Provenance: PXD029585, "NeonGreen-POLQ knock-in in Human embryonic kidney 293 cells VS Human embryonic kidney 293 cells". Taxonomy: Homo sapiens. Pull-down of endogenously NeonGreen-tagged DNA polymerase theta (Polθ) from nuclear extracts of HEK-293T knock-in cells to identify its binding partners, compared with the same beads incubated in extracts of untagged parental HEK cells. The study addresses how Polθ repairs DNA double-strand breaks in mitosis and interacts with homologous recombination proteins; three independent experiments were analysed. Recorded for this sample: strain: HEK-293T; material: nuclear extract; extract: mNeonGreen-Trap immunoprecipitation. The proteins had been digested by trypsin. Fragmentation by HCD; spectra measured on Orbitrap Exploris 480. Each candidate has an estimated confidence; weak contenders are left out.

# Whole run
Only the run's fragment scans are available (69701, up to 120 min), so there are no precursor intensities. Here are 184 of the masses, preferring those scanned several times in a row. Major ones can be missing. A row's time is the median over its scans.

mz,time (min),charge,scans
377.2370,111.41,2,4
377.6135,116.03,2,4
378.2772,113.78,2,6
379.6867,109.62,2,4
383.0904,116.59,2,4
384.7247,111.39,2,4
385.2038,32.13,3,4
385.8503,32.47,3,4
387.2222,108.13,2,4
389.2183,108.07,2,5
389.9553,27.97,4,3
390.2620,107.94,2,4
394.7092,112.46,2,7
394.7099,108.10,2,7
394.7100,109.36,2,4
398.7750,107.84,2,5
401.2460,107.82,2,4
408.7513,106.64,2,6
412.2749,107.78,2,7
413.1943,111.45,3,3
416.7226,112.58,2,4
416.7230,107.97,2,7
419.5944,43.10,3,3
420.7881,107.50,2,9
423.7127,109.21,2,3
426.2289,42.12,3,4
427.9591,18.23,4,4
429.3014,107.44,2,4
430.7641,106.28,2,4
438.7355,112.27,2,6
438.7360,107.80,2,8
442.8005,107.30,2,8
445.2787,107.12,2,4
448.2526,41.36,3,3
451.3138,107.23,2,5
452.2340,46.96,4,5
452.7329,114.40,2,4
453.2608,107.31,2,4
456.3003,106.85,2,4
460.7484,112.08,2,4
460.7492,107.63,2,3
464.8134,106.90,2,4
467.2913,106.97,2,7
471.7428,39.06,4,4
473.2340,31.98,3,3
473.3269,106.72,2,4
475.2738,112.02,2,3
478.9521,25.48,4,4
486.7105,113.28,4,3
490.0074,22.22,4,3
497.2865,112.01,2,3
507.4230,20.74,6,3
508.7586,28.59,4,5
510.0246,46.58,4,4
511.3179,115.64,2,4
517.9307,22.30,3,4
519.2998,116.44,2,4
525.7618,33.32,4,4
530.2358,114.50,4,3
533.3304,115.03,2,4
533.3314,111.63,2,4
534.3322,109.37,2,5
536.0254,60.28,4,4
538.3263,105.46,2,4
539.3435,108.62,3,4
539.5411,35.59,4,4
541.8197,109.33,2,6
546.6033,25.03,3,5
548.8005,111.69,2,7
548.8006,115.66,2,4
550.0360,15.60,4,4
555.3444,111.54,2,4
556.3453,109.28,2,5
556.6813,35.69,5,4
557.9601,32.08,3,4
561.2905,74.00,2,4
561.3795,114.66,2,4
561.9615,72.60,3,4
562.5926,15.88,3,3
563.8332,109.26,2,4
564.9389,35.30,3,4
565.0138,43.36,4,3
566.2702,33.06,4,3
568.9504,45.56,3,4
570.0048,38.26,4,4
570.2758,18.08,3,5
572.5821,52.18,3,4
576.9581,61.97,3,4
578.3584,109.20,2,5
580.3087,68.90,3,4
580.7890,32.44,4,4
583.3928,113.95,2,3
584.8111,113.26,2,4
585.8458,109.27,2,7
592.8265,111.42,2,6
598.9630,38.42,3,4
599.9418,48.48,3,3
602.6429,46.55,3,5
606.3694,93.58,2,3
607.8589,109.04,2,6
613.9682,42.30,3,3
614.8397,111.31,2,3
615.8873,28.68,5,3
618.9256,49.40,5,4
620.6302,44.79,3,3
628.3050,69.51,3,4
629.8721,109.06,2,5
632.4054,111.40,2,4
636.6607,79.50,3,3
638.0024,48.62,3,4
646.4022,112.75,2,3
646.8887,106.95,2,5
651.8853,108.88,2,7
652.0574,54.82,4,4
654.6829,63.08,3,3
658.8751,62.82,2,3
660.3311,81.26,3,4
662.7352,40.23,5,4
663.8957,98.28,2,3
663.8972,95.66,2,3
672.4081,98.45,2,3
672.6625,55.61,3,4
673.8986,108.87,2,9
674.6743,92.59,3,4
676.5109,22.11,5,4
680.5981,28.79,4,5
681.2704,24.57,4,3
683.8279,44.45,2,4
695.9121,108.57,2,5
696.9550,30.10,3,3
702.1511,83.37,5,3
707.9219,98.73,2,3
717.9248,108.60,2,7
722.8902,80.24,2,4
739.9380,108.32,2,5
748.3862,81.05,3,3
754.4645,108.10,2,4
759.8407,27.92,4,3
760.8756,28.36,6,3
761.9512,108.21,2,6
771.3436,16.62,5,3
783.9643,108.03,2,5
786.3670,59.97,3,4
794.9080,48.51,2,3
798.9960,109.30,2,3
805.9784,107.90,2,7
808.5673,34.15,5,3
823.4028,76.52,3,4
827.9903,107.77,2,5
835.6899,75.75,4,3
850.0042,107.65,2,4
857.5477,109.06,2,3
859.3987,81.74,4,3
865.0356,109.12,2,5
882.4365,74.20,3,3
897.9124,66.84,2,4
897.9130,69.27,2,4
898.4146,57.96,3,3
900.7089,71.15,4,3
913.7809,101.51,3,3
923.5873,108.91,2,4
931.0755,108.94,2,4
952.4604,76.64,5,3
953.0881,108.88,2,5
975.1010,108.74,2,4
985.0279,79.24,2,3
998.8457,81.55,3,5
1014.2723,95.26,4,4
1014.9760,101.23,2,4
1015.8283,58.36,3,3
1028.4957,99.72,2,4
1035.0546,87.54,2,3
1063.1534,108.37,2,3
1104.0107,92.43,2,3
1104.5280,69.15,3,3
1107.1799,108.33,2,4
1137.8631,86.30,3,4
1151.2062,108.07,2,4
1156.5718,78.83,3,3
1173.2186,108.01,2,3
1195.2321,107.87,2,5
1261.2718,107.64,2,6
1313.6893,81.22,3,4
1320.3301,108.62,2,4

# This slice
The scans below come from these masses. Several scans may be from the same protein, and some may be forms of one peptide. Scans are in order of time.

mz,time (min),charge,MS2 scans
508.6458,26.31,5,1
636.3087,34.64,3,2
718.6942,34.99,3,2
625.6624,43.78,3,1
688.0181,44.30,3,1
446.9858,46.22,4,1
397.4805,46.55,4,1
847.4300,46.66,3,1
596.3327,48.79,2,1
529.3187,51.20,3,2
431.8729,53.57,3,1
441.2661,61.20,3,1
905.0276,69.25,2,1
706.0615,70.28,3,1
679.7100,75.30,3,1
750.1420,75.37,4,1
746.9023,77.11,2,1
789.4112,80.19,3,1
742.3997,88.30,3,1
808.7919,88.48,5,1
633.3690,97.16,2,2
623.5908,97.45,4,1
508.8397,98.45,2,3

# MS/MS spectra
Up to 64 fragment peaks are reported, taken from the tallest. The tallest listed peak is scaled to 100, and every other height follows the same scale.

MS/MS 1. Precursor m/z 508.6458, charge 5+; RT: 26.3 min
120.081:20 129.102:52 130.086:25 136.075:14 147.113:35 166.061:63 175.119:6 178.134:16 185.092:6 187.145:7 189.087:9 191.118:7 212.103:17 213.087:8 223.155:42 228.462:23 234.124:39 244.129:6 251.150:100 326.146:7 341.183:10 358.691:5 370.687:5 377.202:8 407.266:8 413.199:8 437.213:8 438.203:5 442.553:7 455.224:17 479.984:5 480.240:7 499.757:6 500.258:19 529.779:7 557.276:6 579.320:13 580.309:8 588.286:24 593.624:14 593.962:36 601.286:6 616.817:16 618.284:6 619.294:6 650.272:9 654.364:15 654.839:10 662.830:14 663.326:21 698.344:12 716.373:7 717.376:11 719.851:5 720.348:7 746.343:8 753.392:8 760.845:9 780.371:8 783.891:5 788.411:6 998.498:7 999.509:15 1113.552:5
Suggested sequence: SESQASRKEEGLPEEEPSHVTGR
Estimated probability: 0.60
Source protein: Zinc finger protein 8 (ZNF8, P17098), if the peptide is right
Peak annotations: 175.119 = y1; 189.087 = a2; 377.202 = y7²⁺; 413.199 = y11³⁺; 619.294 = y11²⁺; 746.343 = b7; 753.392 = y7

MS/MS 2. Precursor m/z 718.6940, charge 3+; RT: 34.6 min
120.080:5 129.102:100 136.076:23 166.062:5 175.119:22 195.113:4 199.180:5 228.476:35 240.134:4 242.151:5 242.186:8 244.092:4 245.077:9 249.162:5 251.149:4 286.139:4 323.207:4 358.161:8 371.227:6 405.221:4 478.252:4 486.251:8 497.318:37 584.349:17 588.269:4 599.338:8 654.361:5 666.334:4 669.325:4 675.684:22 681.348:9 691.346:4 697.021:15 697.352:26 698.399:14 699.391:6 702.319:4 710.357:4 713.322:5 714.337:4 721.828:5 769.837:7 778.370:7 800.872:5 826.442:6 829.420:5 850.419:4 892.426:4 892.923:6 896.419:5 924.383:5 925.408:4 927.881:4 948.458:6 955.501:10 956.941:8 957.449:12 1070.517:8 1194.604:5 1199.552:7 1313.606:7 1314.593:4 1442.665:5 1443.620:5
Suggested sequence: LKEDILENEDEQNS[Formyl]PPKK
Estimated probability: 0.60
Source protein: Sister chromatid cohesion protein PDS5 homolog B (PDS5B, Q9NTI5), if the peptide is right
Peak annotations: 129.102 = y1-H2O; 242.186 = b2; 323.207 = PPK internal; 358.161 = EDI internal; 371.227 = b3; 478.252 = b8²⁺; 486.251 = b4; 584.349 = y5; 599.338 = b5; 681.348 = y6-NH3; 713.322 = y12-NH3²⁺; 721.828 = y12²⁺; 769.837 = y13-NH3²⁺; 778.370 = y13²⁺; 826.442 = y7; 892.426 = y15²⁺; 892.923 = y15²⁺+i; 955.501 = b8; 956.941 = y16²⁺; 957.449 = y16²⁺+i; 1070.517 = y9; 1199.552 = y10; 1313.606 = y11; 1442.665 = y12

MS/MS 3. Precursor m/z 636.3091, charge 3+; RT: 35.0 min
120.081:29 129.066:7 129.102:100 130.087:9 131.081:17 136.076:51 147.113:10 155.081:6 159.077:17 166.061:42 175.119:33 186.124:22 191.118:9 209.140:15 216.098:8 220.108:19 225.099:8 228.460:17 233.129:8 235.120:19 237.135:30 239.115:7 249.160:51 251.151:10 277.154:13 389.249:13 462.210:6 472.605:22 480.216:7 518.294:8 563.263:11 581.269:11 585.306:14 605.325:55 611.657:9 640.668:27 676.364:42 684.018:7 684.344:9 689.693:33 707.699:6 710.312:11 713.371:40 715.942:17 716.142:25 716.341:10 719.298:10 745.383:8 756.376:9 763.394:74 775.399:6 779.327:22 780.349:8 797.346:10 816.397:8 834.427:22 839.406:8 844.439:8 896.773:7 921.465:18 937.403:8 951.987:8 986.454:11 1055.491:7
Suggested sequence: YIPHSSATESASASETLR
Estimated probability: 0.99
Source protein: RPA-related protein RADX (RADX, Q6NSI4)
Peak annotations: 136.076 = immonium Y; 175.119 = y1; 186.124 = y3-H2O²⁺; 249.160 = a2; 277.154 = b2; 389.249 = y3; 518.294 = y4; 581.269 = PHSSAT internal; 605.325 = y5; 676.364 = y6; 745.383 = y7-H2O; 756.376 = b7; 763.394 = y7; 834.427 = y8; 839.406 = b8-H2O; 921.465 = y9; 986.454 = b9; 1055.491 = b10-H2O

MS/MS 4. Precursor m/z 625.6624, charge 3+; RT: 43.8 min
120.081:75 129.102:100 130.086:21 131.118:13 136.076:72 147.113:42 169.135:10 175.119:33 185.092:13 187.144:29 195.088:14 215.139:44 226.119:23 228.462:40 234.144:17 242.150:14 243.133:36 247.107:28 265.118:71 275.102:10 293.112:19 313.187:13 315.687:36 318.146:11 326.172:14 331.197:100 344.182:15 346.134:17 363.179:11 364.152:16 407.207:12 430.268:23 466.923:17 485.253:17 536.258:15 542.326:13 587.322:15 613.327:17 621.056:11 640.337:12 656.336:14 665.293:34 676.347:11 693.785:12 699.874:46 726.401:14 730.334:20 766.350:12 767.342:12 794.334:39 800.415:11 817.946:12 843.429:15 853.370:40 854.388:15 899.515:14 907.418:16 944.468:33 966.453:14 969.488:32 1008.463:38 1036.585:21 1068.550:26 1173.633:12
Suggested sequence: EYALPQHHLIQDVPSK
Estimated probability: 0.99
Source protein: Zinc finger BED domain-containing protein 4 (ZBED4, O75132)
Peak annotations: 129.102 = y1-H2O; 130.086 = y1-NH3; 136.076 = immonium Y; 147.113 = y1; 234.144 = y2; 265.118 = a2; 275.102 = b2-H2O; 293.112 = b2; 313.187 = y3-H2O; 331.197 = y3; 346.134 = b3-H2O; 363.179 = PQH internal; 364.152 = b3; 430.268 = y4; 587.322 = y10²⁺; 656.336 = y6-NH3; 699.874 = y12²⁺; 726.401 = PQHHLI internal; 899.515 = y8; 1036.585 = y9; 1173.633 = y10

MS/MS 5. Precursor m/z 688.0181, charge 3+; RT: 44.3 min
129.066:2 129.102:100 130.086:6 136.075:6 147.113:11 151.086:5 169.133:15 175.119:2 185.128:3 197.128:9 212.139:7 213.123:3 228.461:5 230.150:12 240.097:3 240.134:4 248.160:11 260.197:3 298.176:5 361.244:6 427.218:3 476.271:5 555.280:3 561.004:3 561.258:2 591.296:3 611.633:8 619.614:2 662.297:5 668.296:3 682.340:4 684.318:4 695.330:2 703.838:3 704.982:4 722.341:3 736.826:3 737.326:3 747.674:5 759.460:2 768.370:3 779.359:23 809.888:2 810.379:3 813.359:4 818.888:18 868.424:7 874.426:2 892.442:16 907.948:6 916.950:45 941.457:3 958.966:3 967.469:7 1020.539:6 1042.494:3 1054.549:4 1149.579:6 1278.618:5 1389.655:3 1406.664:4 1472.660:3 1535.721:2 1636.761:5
Suggested sequence: KTPVTEQEEKLGMDDLTK
Estimated probability: 0.99
Source protein: Sister chromatid cohesion protein PDS5 homolog B (PDS5B, Q9NTI5)
Peak annotations: 129.102 = y1-H2O; 130.086 = y1-NH3; 147.113 = y1; 169.133 = PV-CO internal; 197.128 = PV internal; 212.139 = b2-H2O; 213.123 = b2-NH3; 230.150 = b2; 248.160 = y2; 298.176 = TPV internal; 361.244 = y3; 427.218 = PVTE internal; 476.271 = y4; 555.280 = PVTEQ internal; 591.296 = y5; 611.633 = y16³⁺; 682.340 = p-NH3³⁺; 684.318 = PVTEQE internal; 695.330 = y12-NH3²⁺; 703.838 = y12²⁺; 722.341 = y6; 768.370 = y13²⁺; 779.359 = y7; 809.888 = y14-H2O²⁺; 810.379 = y14-NH3²⁺; 818.888 = y14²⁺; 868.424 = y15²⁺; 874.426 = y8-H2O; 892.442 = y8; 907.948 = b16²⁺; 916.950 = y16²⁺; 958.966 = y17-NH3²⁺; 967.469 = y17²⁺; 1020.539 = y9; 1042.494 = b9; 1149.579 = y10; 1278.618 = y11; 1389.655 = y12-NH3; 1535.721 = y13; 1636.761 = y14

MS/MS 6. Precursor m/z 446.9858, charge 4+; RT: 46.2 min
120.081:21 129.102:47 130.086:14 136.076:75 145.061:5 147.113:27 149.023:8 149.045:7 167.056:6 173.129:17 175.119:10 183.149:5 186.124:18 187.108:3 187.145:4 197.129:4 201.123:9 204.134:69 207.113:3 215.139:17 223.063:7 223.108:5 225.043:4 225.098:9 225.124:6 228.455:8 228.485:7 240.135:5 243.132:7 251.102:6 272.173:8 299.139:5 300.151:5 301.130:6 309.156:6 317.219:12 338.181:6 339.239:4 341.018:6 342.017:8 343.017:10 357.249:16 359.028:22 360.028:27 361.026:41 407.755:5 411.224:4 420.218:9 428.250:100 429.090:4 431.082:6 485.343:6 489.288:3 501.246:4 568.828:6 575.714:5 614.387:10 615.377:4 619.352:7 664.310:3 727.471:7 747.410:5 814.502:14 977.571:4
Suggested sequence: GSYHSLYYSIEKPLK
Estimated probability: 0.99
Source protein: Very-long-chain (3R)-3-hydroxyacyl-CoA dehydratase 2 (HACD2, Q6Y1H2)
Peak annotations: 129.102 = y1-H2O; 130.086 = y1-NH3; 136.076 = immonium Y; 145.061 = b2; 147.113 = y1; 272.173 = y7³⁺; 338.181 = HSL internal; 339.239 = y3-H2O; 357.249 = y3; 407.755 = y7²⁺; 485.343 = y4; 489.288 = y8²⁺; 501.246 = YHSL internal; 614.387 = y5; 727.471 = y6; 814.502 = y7; 977.571 = y8

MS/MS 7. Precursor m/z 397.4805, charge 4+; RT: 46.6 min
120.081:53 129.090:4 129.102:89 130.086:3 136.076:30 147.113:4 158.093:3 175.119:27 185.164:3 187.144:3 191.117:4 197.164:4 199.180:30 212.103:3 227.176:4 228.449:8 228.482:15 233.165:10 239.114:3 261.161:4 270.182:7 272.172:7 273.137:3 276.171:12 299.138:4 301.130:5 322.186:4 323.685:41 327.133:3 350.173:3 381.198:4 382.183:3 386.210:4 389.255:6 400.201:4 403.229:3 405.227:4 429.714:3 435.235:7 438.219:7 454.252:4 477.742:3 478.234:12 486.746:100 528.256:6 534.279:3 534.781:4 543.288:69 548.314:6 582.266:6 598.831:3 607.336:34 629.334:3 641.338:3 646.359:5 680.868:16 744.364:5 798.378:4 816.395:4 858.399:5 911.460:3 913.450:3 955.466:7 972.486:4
Suggested sequence: IIFKLPNDSRVER
Estimated probability: 0.99
Source protein: FAS-associated factor 2 (FAF2, Q96CS3)
Peak annotations: 120.081 = immonium F; 158.093 = y1-NH3; 175.119 = y1; 199.180 = a2; 212.103 = PN internal; 227.176 = b2; 233.165 = IF-CO internal; 261.161 = IF internal; 276.171 = FK internal; 323.685 = y5²⁺; 381.198 = y6²⁺; 389.255 = IFK internal; 403.229 = y3; 405.227 = y10³⁺; 438.219 = y7²⁺; 454.252 = y11³⁺; 477.742 = y8-H2O²⁺; 478.234 = y8-NH3²⁺; 486.746 = y8²⁺; 534.279 = y9-H2O²⁺; 534.781 = y9-H2O²⁺+i; 543.288 = y9²⁺; 607.336 = y10²⁺; 629.334 = y5-NH3; 646.359 = y5; 680.868 = y11²⁺; 744.364 = y6-NH3; 858.399 = y7-NH3; 955.466 = y8-NH3; 972.486 = y8

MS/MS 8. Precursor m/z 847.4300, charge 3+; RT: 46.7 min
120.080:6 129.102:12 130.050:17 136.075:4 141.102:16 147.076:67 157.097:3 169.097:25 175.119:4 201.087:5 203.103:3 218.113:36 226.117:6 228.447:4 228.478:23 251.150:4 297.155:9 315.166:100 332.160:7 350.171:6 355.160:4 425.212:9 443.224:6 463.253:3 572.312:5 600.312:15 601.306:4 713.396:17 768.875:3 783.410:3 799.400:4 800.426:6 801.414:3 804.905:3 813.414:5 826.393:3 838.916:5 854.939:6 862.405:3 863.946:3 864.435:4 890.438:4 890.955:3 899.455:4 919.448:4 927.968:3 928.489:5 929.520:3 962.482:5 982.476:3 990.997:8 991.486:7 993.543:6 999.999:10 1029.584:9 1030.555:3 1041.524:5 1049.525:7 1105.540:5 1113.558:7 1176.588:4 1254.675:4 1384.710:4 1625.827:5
Suggested sequence: TTFLHISKTPQENGATAGSGVQPAQ
Estimated probability: 0.99
Source protein: 1-acyl-sn-glycerol-3-phosphate acyltransferase beta (AGPAT2, O15120)
Peak annotations: 120.080 = immonium F; 129.102 = GV-CO internal; 130.050 = y1-NH3; 141.102 = PA-CO internal; 147.076 = y1; 157.097 = GV internal; 169.097 = PA internal; 201.087 = y2-NH3; 203.103 = b2; 218.113 = y2; 226.117 = PQ internal; 251.150 = LH internal; 297.155 = y3-H2O; 315.166 = y3; 332.160 = b3-H2O; 350.171 = b3; 355.160 = PQE internal; 425.212 = y4-H2O; 443.224 = y4; 463.253 = b4; 600.312 = b5; 713.396 = b6; 800.426 = b7; 804.905 = b15-NH3²⁺; 813.414 = b15²⁺; 854.939 = b16-H2O²⁺; 862.405 = y18-NH3²⁺; 863.946 = b16²⁺; 890.955 = b17-NH3²⁺; 899.455 = b17²⁺; 919.448 = b18-NH3²⁺; 927.968 = b18²⁺; 962.482 = b19-H2O²⁺; 990.997 = b20-H2O²⁺; 991.486 = b20-NH3²⁺; 999.999 = b20²⁺; 1029.584 = b9; 1049.525 = b21²⁺; 1113.558 = b22²⁺; 1254.675 = b11; 1625.827 = b15

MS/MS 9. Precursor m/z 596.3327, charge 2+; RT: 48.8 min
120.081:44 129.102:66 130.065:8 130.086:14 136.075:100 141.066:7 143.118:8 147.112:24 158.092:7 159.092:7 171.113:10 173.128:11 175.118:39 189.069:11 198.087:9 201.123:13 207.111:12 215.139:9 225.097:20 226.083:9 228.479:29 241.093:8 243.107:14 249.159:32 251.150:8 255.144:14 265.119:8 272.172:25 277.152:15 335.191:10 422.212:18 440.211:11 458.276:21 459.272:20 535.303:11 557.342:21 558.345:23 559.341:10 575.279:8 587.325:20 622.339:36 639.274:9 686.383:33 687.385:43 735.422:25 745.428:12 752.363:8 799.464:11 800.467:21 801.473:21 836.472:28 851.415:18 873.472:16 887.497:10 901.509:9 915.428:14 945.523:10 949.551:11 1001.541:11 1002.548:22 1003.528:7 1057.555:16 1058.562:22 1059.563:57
Suggested sequence: QNLTLSLSSTK
Estimated probability: 0.99
Source protein: Mitoguardin 1 (MIGA1, Q8NAN2)
Peak annotations: 129.102 = y1-H2O; 130.086 = y1-NH3; 147.112 = y1; 225.097 = b2-H2O; 226.083 = b2-NH3; 243.107 = b2; 335.191 = y3; 440.211 = b4-NH3; 535.303 = y5; 587.325 = p-H2O²⁺; 622.339 = y6; 735.422 = y7; 836.472 = y8; 949.551 = y9
Another precursor seems to contribute: MGGGSIEVSVPR (2+, m/z 594.81): 175.118 = y1; 189.069 = b2; 272.172 = y2; 557.342 = y5; 686.383 = y6; 799.464 = y7; 1057.555 = y11

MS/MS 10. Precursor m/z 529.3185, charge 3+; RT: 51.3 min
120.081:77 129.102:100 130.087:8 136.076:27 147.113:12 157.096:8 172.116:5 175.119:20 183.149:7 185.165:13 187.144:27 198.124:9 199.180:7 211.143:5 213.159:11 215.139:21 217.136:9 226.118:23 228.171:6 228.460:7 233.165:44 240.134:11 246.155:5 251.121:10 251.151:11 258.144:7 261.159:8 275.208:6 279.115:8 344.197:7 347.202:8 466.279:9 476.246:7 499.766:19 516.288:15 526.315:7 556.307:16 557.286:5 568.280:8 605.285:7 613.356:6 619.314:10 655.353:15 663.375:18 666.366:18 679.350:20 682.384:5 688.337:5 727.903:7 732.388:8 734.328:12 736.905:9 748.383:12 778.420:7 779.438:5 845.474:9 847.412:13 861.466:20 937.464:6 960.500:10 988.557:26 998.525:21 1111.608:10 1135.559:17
Suggested sequence: GVTIVKPIVYGNVAR
Estimated probability: 0.99
Source protein: YEATS domain-containing protein 4 (YEATS4, O95619)
Peak annotations: 129.102 = a2; 136.076 = immonium Y; 157.096 = b2; 175.119 = y1; 240.134 = b3-H2O; 246.155 = y2; 258.144 = b3; 516.288 = y5; 679.350 = y6; 778.420 = y7; 988.557 = y9
Another precursor seems to contribute: IRQQEIEEKLIEEETAR (4+, m/z 529.28): 347.202 = y3; 476.246 = y4; 605.285 = y5; 655.353 = b5; 734.328 = y6; 847.412 = y7; 960.500 = y8

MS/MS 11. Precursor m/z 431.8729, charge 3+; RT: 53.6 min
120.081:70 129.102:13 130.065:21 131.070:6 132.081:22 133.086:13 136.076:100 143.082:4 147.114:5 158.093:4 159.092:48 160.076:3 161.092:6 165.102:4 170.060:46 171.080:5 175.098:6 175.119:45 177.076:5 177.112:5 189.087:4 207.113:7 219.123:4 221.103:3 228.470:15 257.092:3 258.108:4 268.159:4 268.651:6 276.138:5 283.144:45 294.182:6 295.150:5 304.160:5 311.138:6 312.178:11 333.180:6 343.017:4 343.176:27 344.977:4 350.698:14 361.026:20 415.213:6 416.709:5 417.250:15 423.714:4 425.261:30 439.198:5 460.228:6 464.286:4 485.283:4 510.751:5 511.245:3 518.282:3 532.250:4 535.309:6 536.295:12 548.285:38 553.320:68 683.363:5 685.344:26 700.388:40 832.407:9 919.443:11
Suggested sequence: WSTSFHMLER
Estimated probability: 0.99
Source protein: Zinc finger BED domain-containing protein 4 (ZBED4, O75132)
Peak annotations: 120.081 = immonium F; 158.093 = y1-NH3; 159.092 = immonium W; 175.119 = y1; 304.160 = y2; 343.176 = y5²⁺; 416.709 = y6²⁺; 417.250 = y3; 460.228 = y7²⁺; 510.751 = y8²⁺; 548.285 = y4; 685.344 = y5; 832.407 = y6; 919.443 = y7

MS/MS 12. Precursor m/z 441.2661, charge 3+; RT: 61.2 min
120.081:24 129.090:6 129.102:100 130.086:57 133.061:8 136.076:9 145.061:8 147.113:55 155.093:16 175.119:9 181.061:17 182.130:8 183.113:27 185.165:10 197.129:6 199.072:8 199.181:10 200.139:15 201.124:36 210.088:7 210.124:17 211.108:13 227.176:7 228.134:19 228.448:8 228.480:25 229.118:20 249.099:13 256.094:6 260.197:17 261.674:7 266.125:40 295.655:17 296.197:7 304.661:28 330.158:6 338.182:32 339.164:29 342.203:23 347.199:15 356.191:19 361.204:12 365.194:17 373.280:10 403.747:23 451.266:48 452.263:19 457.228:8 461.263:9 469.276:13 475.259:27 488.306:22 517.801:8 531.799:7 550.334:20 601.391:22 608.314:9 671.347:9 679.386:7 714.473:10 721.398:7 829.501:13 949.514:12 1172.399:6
Suggested sequence: HQVKDLLDLIK
Estimated probability: 0.99
Source protein: Sister chromatid cohesion protein PDS5 homolog B (PDS5B, Q9NTI5)
Peak annotations: 129.102 = y1-H2O; 130.086 = y1-NH3; 147.113 = y1; 249.099 = b2-NH3; 260.197 = y2; 266.125 = b2; 295.655 = b5-H2O²⁺; 304.661 = b5²⁺; 342.203 = DLL internal; 361.204 = b6²⁺; 365.194 = b3; 373.280 = y3; 457.228 = DLLD internal; 475.259 = b8²⁺; 488.306 = y4; 531.799 = b9²⁺; 601.391 = y5; 608.314 = b5; 714.473 = y6; 721.398 = b6; 829.501 = y7; 949.514 = b8

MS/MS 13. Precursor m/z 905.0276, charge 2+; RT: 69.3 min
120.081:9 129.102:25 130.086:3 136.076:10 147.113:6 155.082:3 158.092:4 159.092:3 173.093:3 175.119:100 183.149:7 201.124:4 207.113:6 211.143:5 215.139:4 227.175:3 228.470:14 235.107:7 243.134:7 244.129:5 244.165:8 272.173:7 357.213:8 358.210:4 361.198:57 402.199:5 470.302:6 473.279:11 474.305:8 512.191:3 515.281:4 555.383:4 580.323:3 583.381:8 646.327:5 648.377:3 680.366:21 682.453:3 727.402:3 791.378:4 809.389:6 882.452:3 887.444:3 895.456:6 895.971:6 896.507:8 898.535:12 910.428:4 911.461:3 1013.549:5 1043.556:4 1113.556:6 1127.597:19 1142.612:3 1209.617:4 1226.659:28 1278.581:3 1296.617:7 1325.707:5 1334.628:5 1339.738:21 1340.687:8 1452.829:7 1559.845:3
Suggested sequence: KDILLVNDHLLNFVR
Estimated probability: 0.90
Source protein: Sister chromatid cohesion protein PDS5 homolog B (PDS5B, Q9NTI5)
Peak annotations: 120.081 = immonium F; 158.092 = y1-NH3; 175.119 = y1; 227.175 = IL internal; 244.129 = b2; 357.213 = b3; 470.302 = b4; 555.383 = a5; 583.381 = b5; 648.377 = y5; 682.453 = b6; 896.507 = p-NH3²⁺; 898.535 = y7; 1013.549 = y8; 1127.597 = y9; 1209.617 = y10-NH3; 1226.659 = y10; 1339.738 = y11; 1452.829 = y12

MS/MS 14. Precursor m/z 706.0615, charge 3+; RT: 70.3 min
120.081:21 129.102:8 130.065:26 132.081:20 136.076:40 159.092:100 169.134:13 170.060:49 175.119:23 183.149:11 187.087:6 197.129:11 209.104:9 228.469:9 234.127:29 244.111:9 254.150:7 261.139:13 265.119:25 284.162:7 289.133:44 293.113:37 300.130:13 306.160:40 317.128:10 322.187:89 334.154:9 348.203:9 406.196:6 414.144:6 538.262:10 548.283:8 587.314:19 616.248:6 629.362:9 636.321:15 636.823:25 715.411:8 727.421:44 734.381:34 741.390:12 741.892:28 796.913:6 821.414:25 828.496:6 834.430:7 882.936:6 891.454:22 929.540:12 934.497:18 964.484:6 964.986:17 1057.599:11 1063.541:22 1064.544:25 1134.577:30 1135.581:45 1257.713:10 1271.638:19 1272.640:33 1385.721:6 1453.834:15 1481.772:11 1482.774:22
Suggested sequence: YEIASVPVSLQTLKPVTDR
Estimated probability: 0.99
Source protein: WD repeat-containing protein WRAP73 (WRAP73, Q9P2S5)
Peak annotations: 136.076 = immonium Y; 175.119 = y1; 265.119 = a2; 284.162 = SVP internal; 293.113 = b2; 406.196 = b3; 587.314 = y5; 629.362 = y11²⁺; 715.411 = y6; 727.421 = y13²⁺; 828.496 = y7; 929.540 = y8; 1057.599 = y9; 1257.713 = y11; 1453.834 = y13

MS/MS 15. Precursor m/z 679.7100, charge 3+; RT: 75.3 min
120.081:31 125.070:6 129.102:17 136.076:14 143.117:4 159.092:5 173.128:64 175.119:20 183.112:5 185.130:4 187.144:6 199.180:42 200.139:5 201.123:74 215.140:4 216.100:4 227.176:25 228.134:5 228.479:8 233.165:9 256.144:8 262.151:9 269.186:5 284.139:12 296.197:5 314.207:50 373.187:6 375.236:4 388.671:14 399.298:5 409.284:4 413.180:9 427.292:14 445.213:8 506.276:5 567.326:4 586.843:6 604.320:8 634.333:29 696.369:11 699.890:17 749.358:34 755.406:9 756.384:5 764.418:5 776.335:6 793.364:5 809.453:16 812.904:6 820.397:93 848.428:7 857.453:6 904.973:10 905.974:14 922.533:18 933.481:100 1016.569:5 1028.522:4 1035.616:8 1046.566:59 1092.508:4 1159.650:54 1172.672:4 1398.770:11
Suggested sequence: ILPWEPEHLILEYTKR
Estimated probability: 0.99
Source protein: Mitoguardin 1 (MIGA1, Q8NAN2)
Peak annotations: 136.076 = immonium Y; 159.092 = immonium W; 175.119 = y1; 199.180 = a2; 227.176 = b2; 413.180 = PWE internal; 567.326 = y4; 586.843 = y9²⁺; 604.320 = y14³⁺; 696.369 = y5; 699.890 = y11²⁺; 755.406 = y12-H2O²⁺; 764.418 = y12²⁺; 776.335 = PWEPEH internal; 809.453 = y6; 857.453 = y13²⁺; 905.974 = y14²⁺; 922.533 = y7; 1035.616 = y8; 1172.672 = y9; 1398.770 = y11
Another precursor seems to contribute: TVLLLADQMISR (2+, m/z 680.39): 201.123 = b2; 262.151 = y2; 314.207 = b3; 375.236 = y3; 427.292 = b4; 506.276 = y4; 634.333 = y5; 749.358 = y6; 820.397 = y7; 933.481 = y8; 1046.566 = y9; 1159.650 = y10

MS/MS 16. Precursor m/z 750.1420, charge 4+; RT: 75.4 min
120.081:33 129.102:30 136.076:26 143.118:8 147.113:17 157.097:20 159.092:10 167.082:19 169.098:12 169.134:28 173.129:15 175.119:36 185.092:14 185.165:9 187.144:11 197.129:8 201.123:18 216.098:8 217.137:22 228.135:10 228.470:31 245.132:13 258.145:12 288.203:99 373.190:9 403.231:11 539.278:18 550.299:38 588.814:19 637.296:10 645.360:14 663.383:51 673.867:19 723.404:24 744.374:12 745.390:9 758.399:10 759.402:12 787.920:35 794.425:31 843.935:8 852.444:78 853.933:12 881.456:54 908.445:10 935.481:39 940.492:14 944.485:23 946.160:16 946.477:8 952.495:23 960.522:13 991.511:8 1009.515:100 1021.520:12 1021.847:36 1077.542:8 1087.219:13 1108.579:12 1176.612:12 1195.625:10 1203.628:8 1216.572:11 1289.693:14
Suggested sequence: IMQEKNPVHVIGVEEPSVGASMLFDIR selected as M+2
Estimated probability: 0.99
Source protein: Zinc finger protein 8 (ZNF8, P17098)
Peak annotations: 120.081 = immonium F; 129.102 = GV-CO internal; 157.097 = GV internal; 167.082 = PS-H2O internal; 169.134 = PV-CO internal; 175.119 = y1; 185.092 = PS internal; 197.129 = PV internal; 216.098 = GAS internal; 217.137 = a2; 228.135 = VGA internal; 245.132 = b2; 258.145 = EK internal; 288.203 = y2; 373.190 = b3; 403.231 = y3; 539.278 = b9²⁺; 550.299 = y4; 588.814 = b10²⁺; 645.360 = b11²⁺; 663.383 = y5; 673.867 = b12²⁺; 723.404 = b13²⁺; 744.374 = b6; 745.390 = p-NH3⁴⁺; 787.920 = b14²⁺; 794.425 = y6; 843.935 = b15-NH3²⁺; 852.444 = b15²⁺; 853.933 = y16²⁺; 881.456 = y7; 940.492 = b8; 944.485 = b17²⁺; 952.495 = y8; 991.511 = y9-H2O; 1009.515 = y9; 1077.542 = b9; 1108.579 = y10; 1176.612 = b10; 1195.625 = y11; 1289.693 = b11

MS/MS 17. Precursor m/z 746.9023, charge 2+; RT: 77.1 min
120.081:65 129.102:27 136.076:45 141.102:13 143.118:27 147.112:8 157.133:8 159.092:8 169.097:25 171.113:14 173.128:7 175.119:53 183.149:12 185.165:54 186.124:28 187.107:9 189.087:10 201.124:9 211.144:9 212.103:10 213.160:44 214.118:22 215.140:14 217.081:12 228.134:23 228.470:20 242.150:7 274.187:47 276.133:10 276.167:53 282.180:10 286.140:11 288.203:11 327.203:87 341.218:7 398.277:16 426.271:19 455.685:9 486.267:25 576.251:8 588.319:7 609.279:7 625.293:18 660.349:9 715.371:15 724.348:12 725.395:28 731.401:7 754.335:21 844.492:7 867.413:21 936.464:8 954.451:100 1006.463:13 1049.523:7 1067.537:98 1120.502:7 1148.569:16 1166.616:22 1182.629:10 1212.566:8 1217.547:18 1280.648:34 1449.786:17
Suggested sequence: VLNVISLEFSDTR
Estimated probability: 0.99
Source protein: Histone lysine demethylase PHF8 (PHF8, Q9UPP1)
Peak annotations: 120.081 = immonium F; 173.128 = IS-CO internal; 175.119 = y1; 185.165 = a2; 186.124 = NV-CO internal; 189.087 = DT-CO internal; 201.124 = IS internal; 213.160 = b2; 214.118 = NV internal; 217.081 = DT internal; 228.134 = LN internal; 276.167 = y2; 327.203 = b3; 398.277 = a4; 426.271 = b4; 625.293 = y5; 754.335 = y6; 867.413 = y7; 954.451 = y8; 1049.523 = y9-H2O; 1067.537 = y9; 1166.616 = y10; 1280.648 = y11
Another precursor seems to contribute: GLDVEDVKFVINYDYPNSSEDYIHR (4+, m/z 747.61): 171.113 = b2; 286.140 = b3; 1006.463 = y8; 1120.502 = y9; 1217.547 = y10

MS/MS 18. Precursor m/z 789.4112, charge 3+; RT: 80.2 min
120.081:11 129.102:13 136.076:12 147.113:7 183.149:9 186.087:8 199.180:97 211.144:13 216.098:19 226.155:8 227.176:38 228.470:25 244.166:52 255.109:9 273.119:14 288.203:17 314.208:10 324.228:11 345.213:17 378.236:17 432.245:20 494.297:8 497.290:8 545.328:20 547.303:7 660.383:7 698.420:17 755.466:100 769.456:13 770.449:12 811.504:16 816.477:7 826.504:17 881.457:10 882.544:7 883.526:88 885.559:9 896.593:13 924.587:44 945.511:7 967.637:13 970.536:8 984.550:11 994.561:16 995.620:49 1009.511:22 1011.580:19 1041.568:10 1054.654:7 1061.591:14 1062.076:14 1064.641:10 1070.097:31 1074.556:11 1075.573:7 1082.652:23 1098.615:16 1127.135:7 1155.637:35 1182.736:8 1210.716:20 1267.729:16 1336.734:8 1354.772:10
Suggested sequence: NPVHVIGVEEPSVGASMLFDIR
Estimated probability: 0.90
Source protein: Zinc finger protein 8 (ZNF8, P17098)
Peak annotations: 120.081 = immonium F; 288.203 = y2; 547.303 = b5; 660.383 = b6; 816.477 = b8; 881.457 = y7; 945.511 = b9; 1009.511 = y9; 1074.556 = b10
Another precursor seems to contribute: LLSLDRLLASQGSQGAPLLSTPK (3+, m/z 789.12): 147.113 = y1; 227.176 = b2; 244.166 = y2; 314.208 = b3; 345.213 = y3; 432.245 = y4; 545.328 = y5; 698.420 = b6; 755.466 = y7; 811.504 = b7; 826.504 = y8; 883.526 = y9; 924.587 = b8; 995.620 = b9; 1011.580 = y10; 1082.652 = b10; 1098.615 = y11; 1155.637 = y12; 1210.716 = b11; 1267.729 = b12; 1354.772 = b13

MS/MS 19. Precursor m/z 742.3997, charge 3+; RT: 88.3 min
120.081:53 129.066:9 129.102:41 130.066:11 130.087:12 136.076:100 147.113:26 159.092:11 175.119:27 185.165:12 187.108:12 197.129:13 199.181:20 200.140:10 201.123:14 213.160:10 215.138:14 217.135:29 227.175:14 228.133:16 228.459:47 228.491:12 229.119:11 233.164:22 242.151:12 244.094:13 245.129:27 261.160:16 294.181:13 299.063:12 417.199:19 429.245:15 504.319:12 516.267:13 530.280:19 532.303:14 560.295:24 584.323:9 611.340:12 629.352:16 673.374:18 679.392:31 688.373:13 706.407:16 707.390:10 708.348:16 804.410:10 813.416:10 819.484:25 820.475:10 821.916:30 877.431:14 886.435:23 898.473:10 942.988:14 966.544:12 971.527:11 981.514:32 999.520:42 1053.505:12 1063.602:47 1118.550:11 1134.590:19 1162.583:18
Suggested sequence: VSQALRENTYPFLAMIMLK
Estimated probability: 0.99
Source protein: FAS-associated factor 2 (FAF2, Q96CS3)
Peak annotations: 120.081 = immonium F; 129.102 = y1-H2O; 130.087 = y1-NH3; 136.076 = immonium Y; 147.113 = y1; 187.108 = b2; 504.319 = y4; 532.303 = y9²⁺; 673.374 = PFLAMI internal; 706.407 = y6; 819.484 = y7; 898.473 = b8; 966.544 = y8; 971.527 = a9; 981.514 = b9-H2O; 999.520 = b9; 1063.602 = y9; 1134.590 = a10; 1162.583 = b10

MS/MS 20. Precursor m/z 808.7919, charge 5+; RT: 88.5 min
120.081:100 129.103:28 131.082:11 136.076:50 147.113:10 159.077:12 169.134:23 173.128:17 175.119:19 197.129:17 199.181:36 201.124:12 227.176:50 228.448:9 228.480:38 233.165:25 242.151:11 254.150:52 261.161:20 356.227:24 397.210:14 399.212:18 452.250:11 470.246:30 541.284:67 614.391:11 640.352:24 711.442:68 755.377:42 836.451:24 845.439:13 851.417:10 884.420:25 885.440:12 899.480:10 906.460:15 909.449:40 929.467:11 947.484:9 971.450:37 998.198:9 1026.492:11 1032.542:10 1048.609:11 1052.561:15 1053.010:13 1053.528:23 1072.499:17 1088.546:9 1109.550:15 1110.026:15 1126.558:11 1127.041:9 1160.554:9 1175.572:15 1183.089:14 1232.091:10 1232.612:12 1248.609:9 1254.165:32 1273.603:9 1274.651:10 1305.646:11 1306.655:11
Suggested sequence: ASLFTEEEAEQYKQDLIRELELMNSTSEDVAASHR
Estimated probability: 0.90
Source protein: Zinc finger BED domain-containing protein 4 (ZBED4, O75132)
Peak annotations: 120.081 = immonium F; 131.082 = a2; 136.076 = immonium Y; 159.077 = b2; 175.119 = y1; 242.151 = VAA internal; 254.150 = b3-H2O; 399.212 = y3; 470.246 = y4; 541.284 = y5; 640.352 = y6; 755.377 = y7; 884.420 = y8; 971.450 = y9; 1072.499 = y10; 1248.609 = y22-H2O²⁺

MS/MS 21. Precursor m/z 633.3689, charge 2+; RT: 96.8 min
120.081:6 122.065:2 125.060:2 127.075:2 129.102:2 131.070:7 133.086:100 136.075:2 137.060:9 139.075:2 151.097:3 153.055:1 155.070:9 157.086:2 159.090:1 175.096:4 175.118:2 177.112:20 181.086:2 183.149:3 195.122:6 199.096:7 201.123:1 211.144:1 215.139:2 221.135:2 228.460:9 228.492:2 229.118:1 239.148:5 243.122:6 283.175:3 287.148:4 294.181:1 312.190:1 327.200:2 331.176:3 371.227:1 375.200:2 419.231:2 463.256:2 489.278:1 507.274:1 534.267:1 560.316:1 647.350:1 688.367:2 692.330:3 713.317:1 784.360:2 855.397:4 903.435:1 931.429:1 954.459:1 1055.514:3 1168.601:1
Suggested sequence: unknown

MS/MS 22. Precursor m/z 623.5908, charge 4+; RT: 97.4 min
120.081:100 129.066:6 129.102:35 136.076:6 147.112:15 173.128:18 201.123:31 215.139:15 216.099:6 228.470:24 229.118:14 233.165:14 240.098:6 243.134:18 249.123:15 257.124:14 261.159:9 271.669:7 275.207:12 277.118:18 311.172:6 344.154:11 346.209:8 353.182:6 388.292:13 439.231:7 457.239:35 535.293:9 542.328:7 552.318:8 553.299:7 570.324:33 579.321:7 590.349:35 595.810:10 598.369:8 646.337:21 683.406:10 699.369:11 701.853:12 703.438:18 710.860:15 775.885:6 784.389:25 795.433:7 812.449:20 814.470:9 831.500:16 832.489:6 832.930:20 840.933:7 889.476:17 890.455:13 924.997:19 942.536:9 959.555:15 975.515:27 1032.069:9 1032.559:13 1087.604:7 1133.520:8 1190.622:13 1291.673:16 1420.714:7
Suggested sequence: VESLLTAISEVRKEIEDLQYR
Estimated probability: 0.90
Source protein: RPA-related protein RADX (RADX, Q6NSI4)
Peak annotations: 136.076 = immonium Y; 201.123 = a2; 229.118 = b2; 542.328 = b5; 579.321 = y4; 832.930 = y13²⁺; 889.476 = y14²⁺; 924.997 = y15²⁺; 975.515 = y16²⁺; 1032.069 = y17²⁺
Another precursor seems to contribute: LSQQILELFETCQQQISDLKK (4+, m/z 623.83): 147.112 = y1; 275.207 = y2; 388.292 = y3; 457.239 = b4; 570.324 = b5; 590.349 = y5; 683.406 = b6; 703.438 = y6; 812.449 = b7; 959.555 = y8; 1087.604 = y9; 1190.622 = y10; 1291.673 = y11; 1420.714 = y12

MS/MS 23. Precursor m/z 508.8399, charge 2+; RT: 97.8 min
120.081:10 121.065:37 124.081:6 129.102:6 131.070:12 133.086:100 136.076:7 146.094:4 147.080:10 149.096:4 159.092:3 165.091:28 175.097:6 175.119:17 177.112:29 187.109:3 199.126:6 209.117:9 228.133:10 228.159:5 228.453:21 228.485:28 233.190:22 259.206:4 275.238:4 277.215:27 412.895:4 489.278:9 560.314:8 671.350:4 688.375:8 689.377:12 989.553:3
Suggested sequence: no reliable match

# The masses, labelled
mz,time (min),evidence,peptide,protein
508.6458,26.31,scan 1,SESQASRKEEGLPEEEPSHVTGR (uncertain),"ZNF8, if the peptide is right"
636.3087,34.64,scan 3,YIPHSSATESASASETLR,RADX
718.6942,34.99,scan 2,LKEDILENEDEQNS[Formyl]PPKK (uncertain),"PDS5B, if the peptide is right"
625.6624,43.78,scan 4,EYALPQHHLIQDVPSK,ZBED4
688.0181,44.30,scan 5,KTPVTEQEEKLGMDDLTK,PDS5B
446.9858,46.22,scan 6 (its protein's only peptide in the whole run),GSYHSLYYSIEKPLK,HACD2 (rests on one peptide)
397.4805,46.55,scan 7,IIFKLPNDSRVER,FAF2
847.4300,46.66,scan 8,TTFLHISKTPQENGATAGSGVQPAQ,AGPAT2
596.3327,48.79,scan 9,QNLTLSLSSTK,MIGA1
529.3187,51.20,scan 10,GVTIVKPIVYGNVAR,YEATS4
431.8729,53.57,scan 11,WSTSFHMLER,ZBED4
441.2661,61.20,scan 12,HQVKDLLDLIK,PDS5B
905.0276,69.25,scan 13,KDILLVNDHLLNFVR,PDS5B
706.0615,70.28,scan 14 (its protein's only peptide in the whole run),YEIASVPVSLQTLKPVTDR,WRAP73 (rests on one peptide)
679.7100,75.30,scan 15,ILPWEPEHLILEYTKR,MIGA1
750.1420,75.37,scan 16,IMQEKNPVHVIGVEEPSVGASMLFDIR selected as M+2,ZNF8
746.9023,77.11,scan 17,VLNVISLEFSDTR,PHF8
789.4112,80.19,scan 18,NPVHVIGVEEPSVGASMLFDIR,ZNF8
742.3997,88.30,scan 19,VSQALRENTYPFLAMIMLK,FAF2
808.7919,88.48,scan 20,ASLFTEEEAEQYKQDLIRELELMNSTSEDVAASHR,ZBED4
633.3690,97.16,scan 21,no label,-
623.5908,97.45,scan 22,VESLLTAISEVRKEIEDLQYR,RADX
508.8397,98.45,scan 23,no label,-

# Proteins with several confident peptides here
- Scans 3 and 22: 2 peptides of RPA-related protein RADX (RADX, Q6NSI4). These scans cover residues 525-545 and 561-578 of its 855 residues.
- Scans 4, 11 and 20: 3 peptides of Zinc finger BED domain-containing protein 4 (ZBED4, O75132). These scans cover residues 876-901 and 1014-1048 of its 1171 residues.
- Scans 5, 12 and 13: 3 peptides of Sister chromatid cohesion protein PDS5 homolog B (PDS5B, Q9NTI5). These scans cover residues 380-394, 504-514 and 1219-1236 of its 1447 residues. Scan 2 may belong here too.
- Scans 7 and 19: 2 peptides of FAS-associated factor 2 (FAF2, Q96CS3). These scans cover residues 221-239 and 364-376 of its 445 residues.
- Scans 9 and 15: 2 peptides of Mitoguardin 1 (MIGA1, Q8NAN2). These scans cover residues 104-119 and 133-143 of its 632 residues.
- Scans 16 and 18: 2 peptides of Zinc finger protein 8 (ZNF8, P17098). These scans cover residues 546-572 of its 575 residues. Scan 1 may belong here too.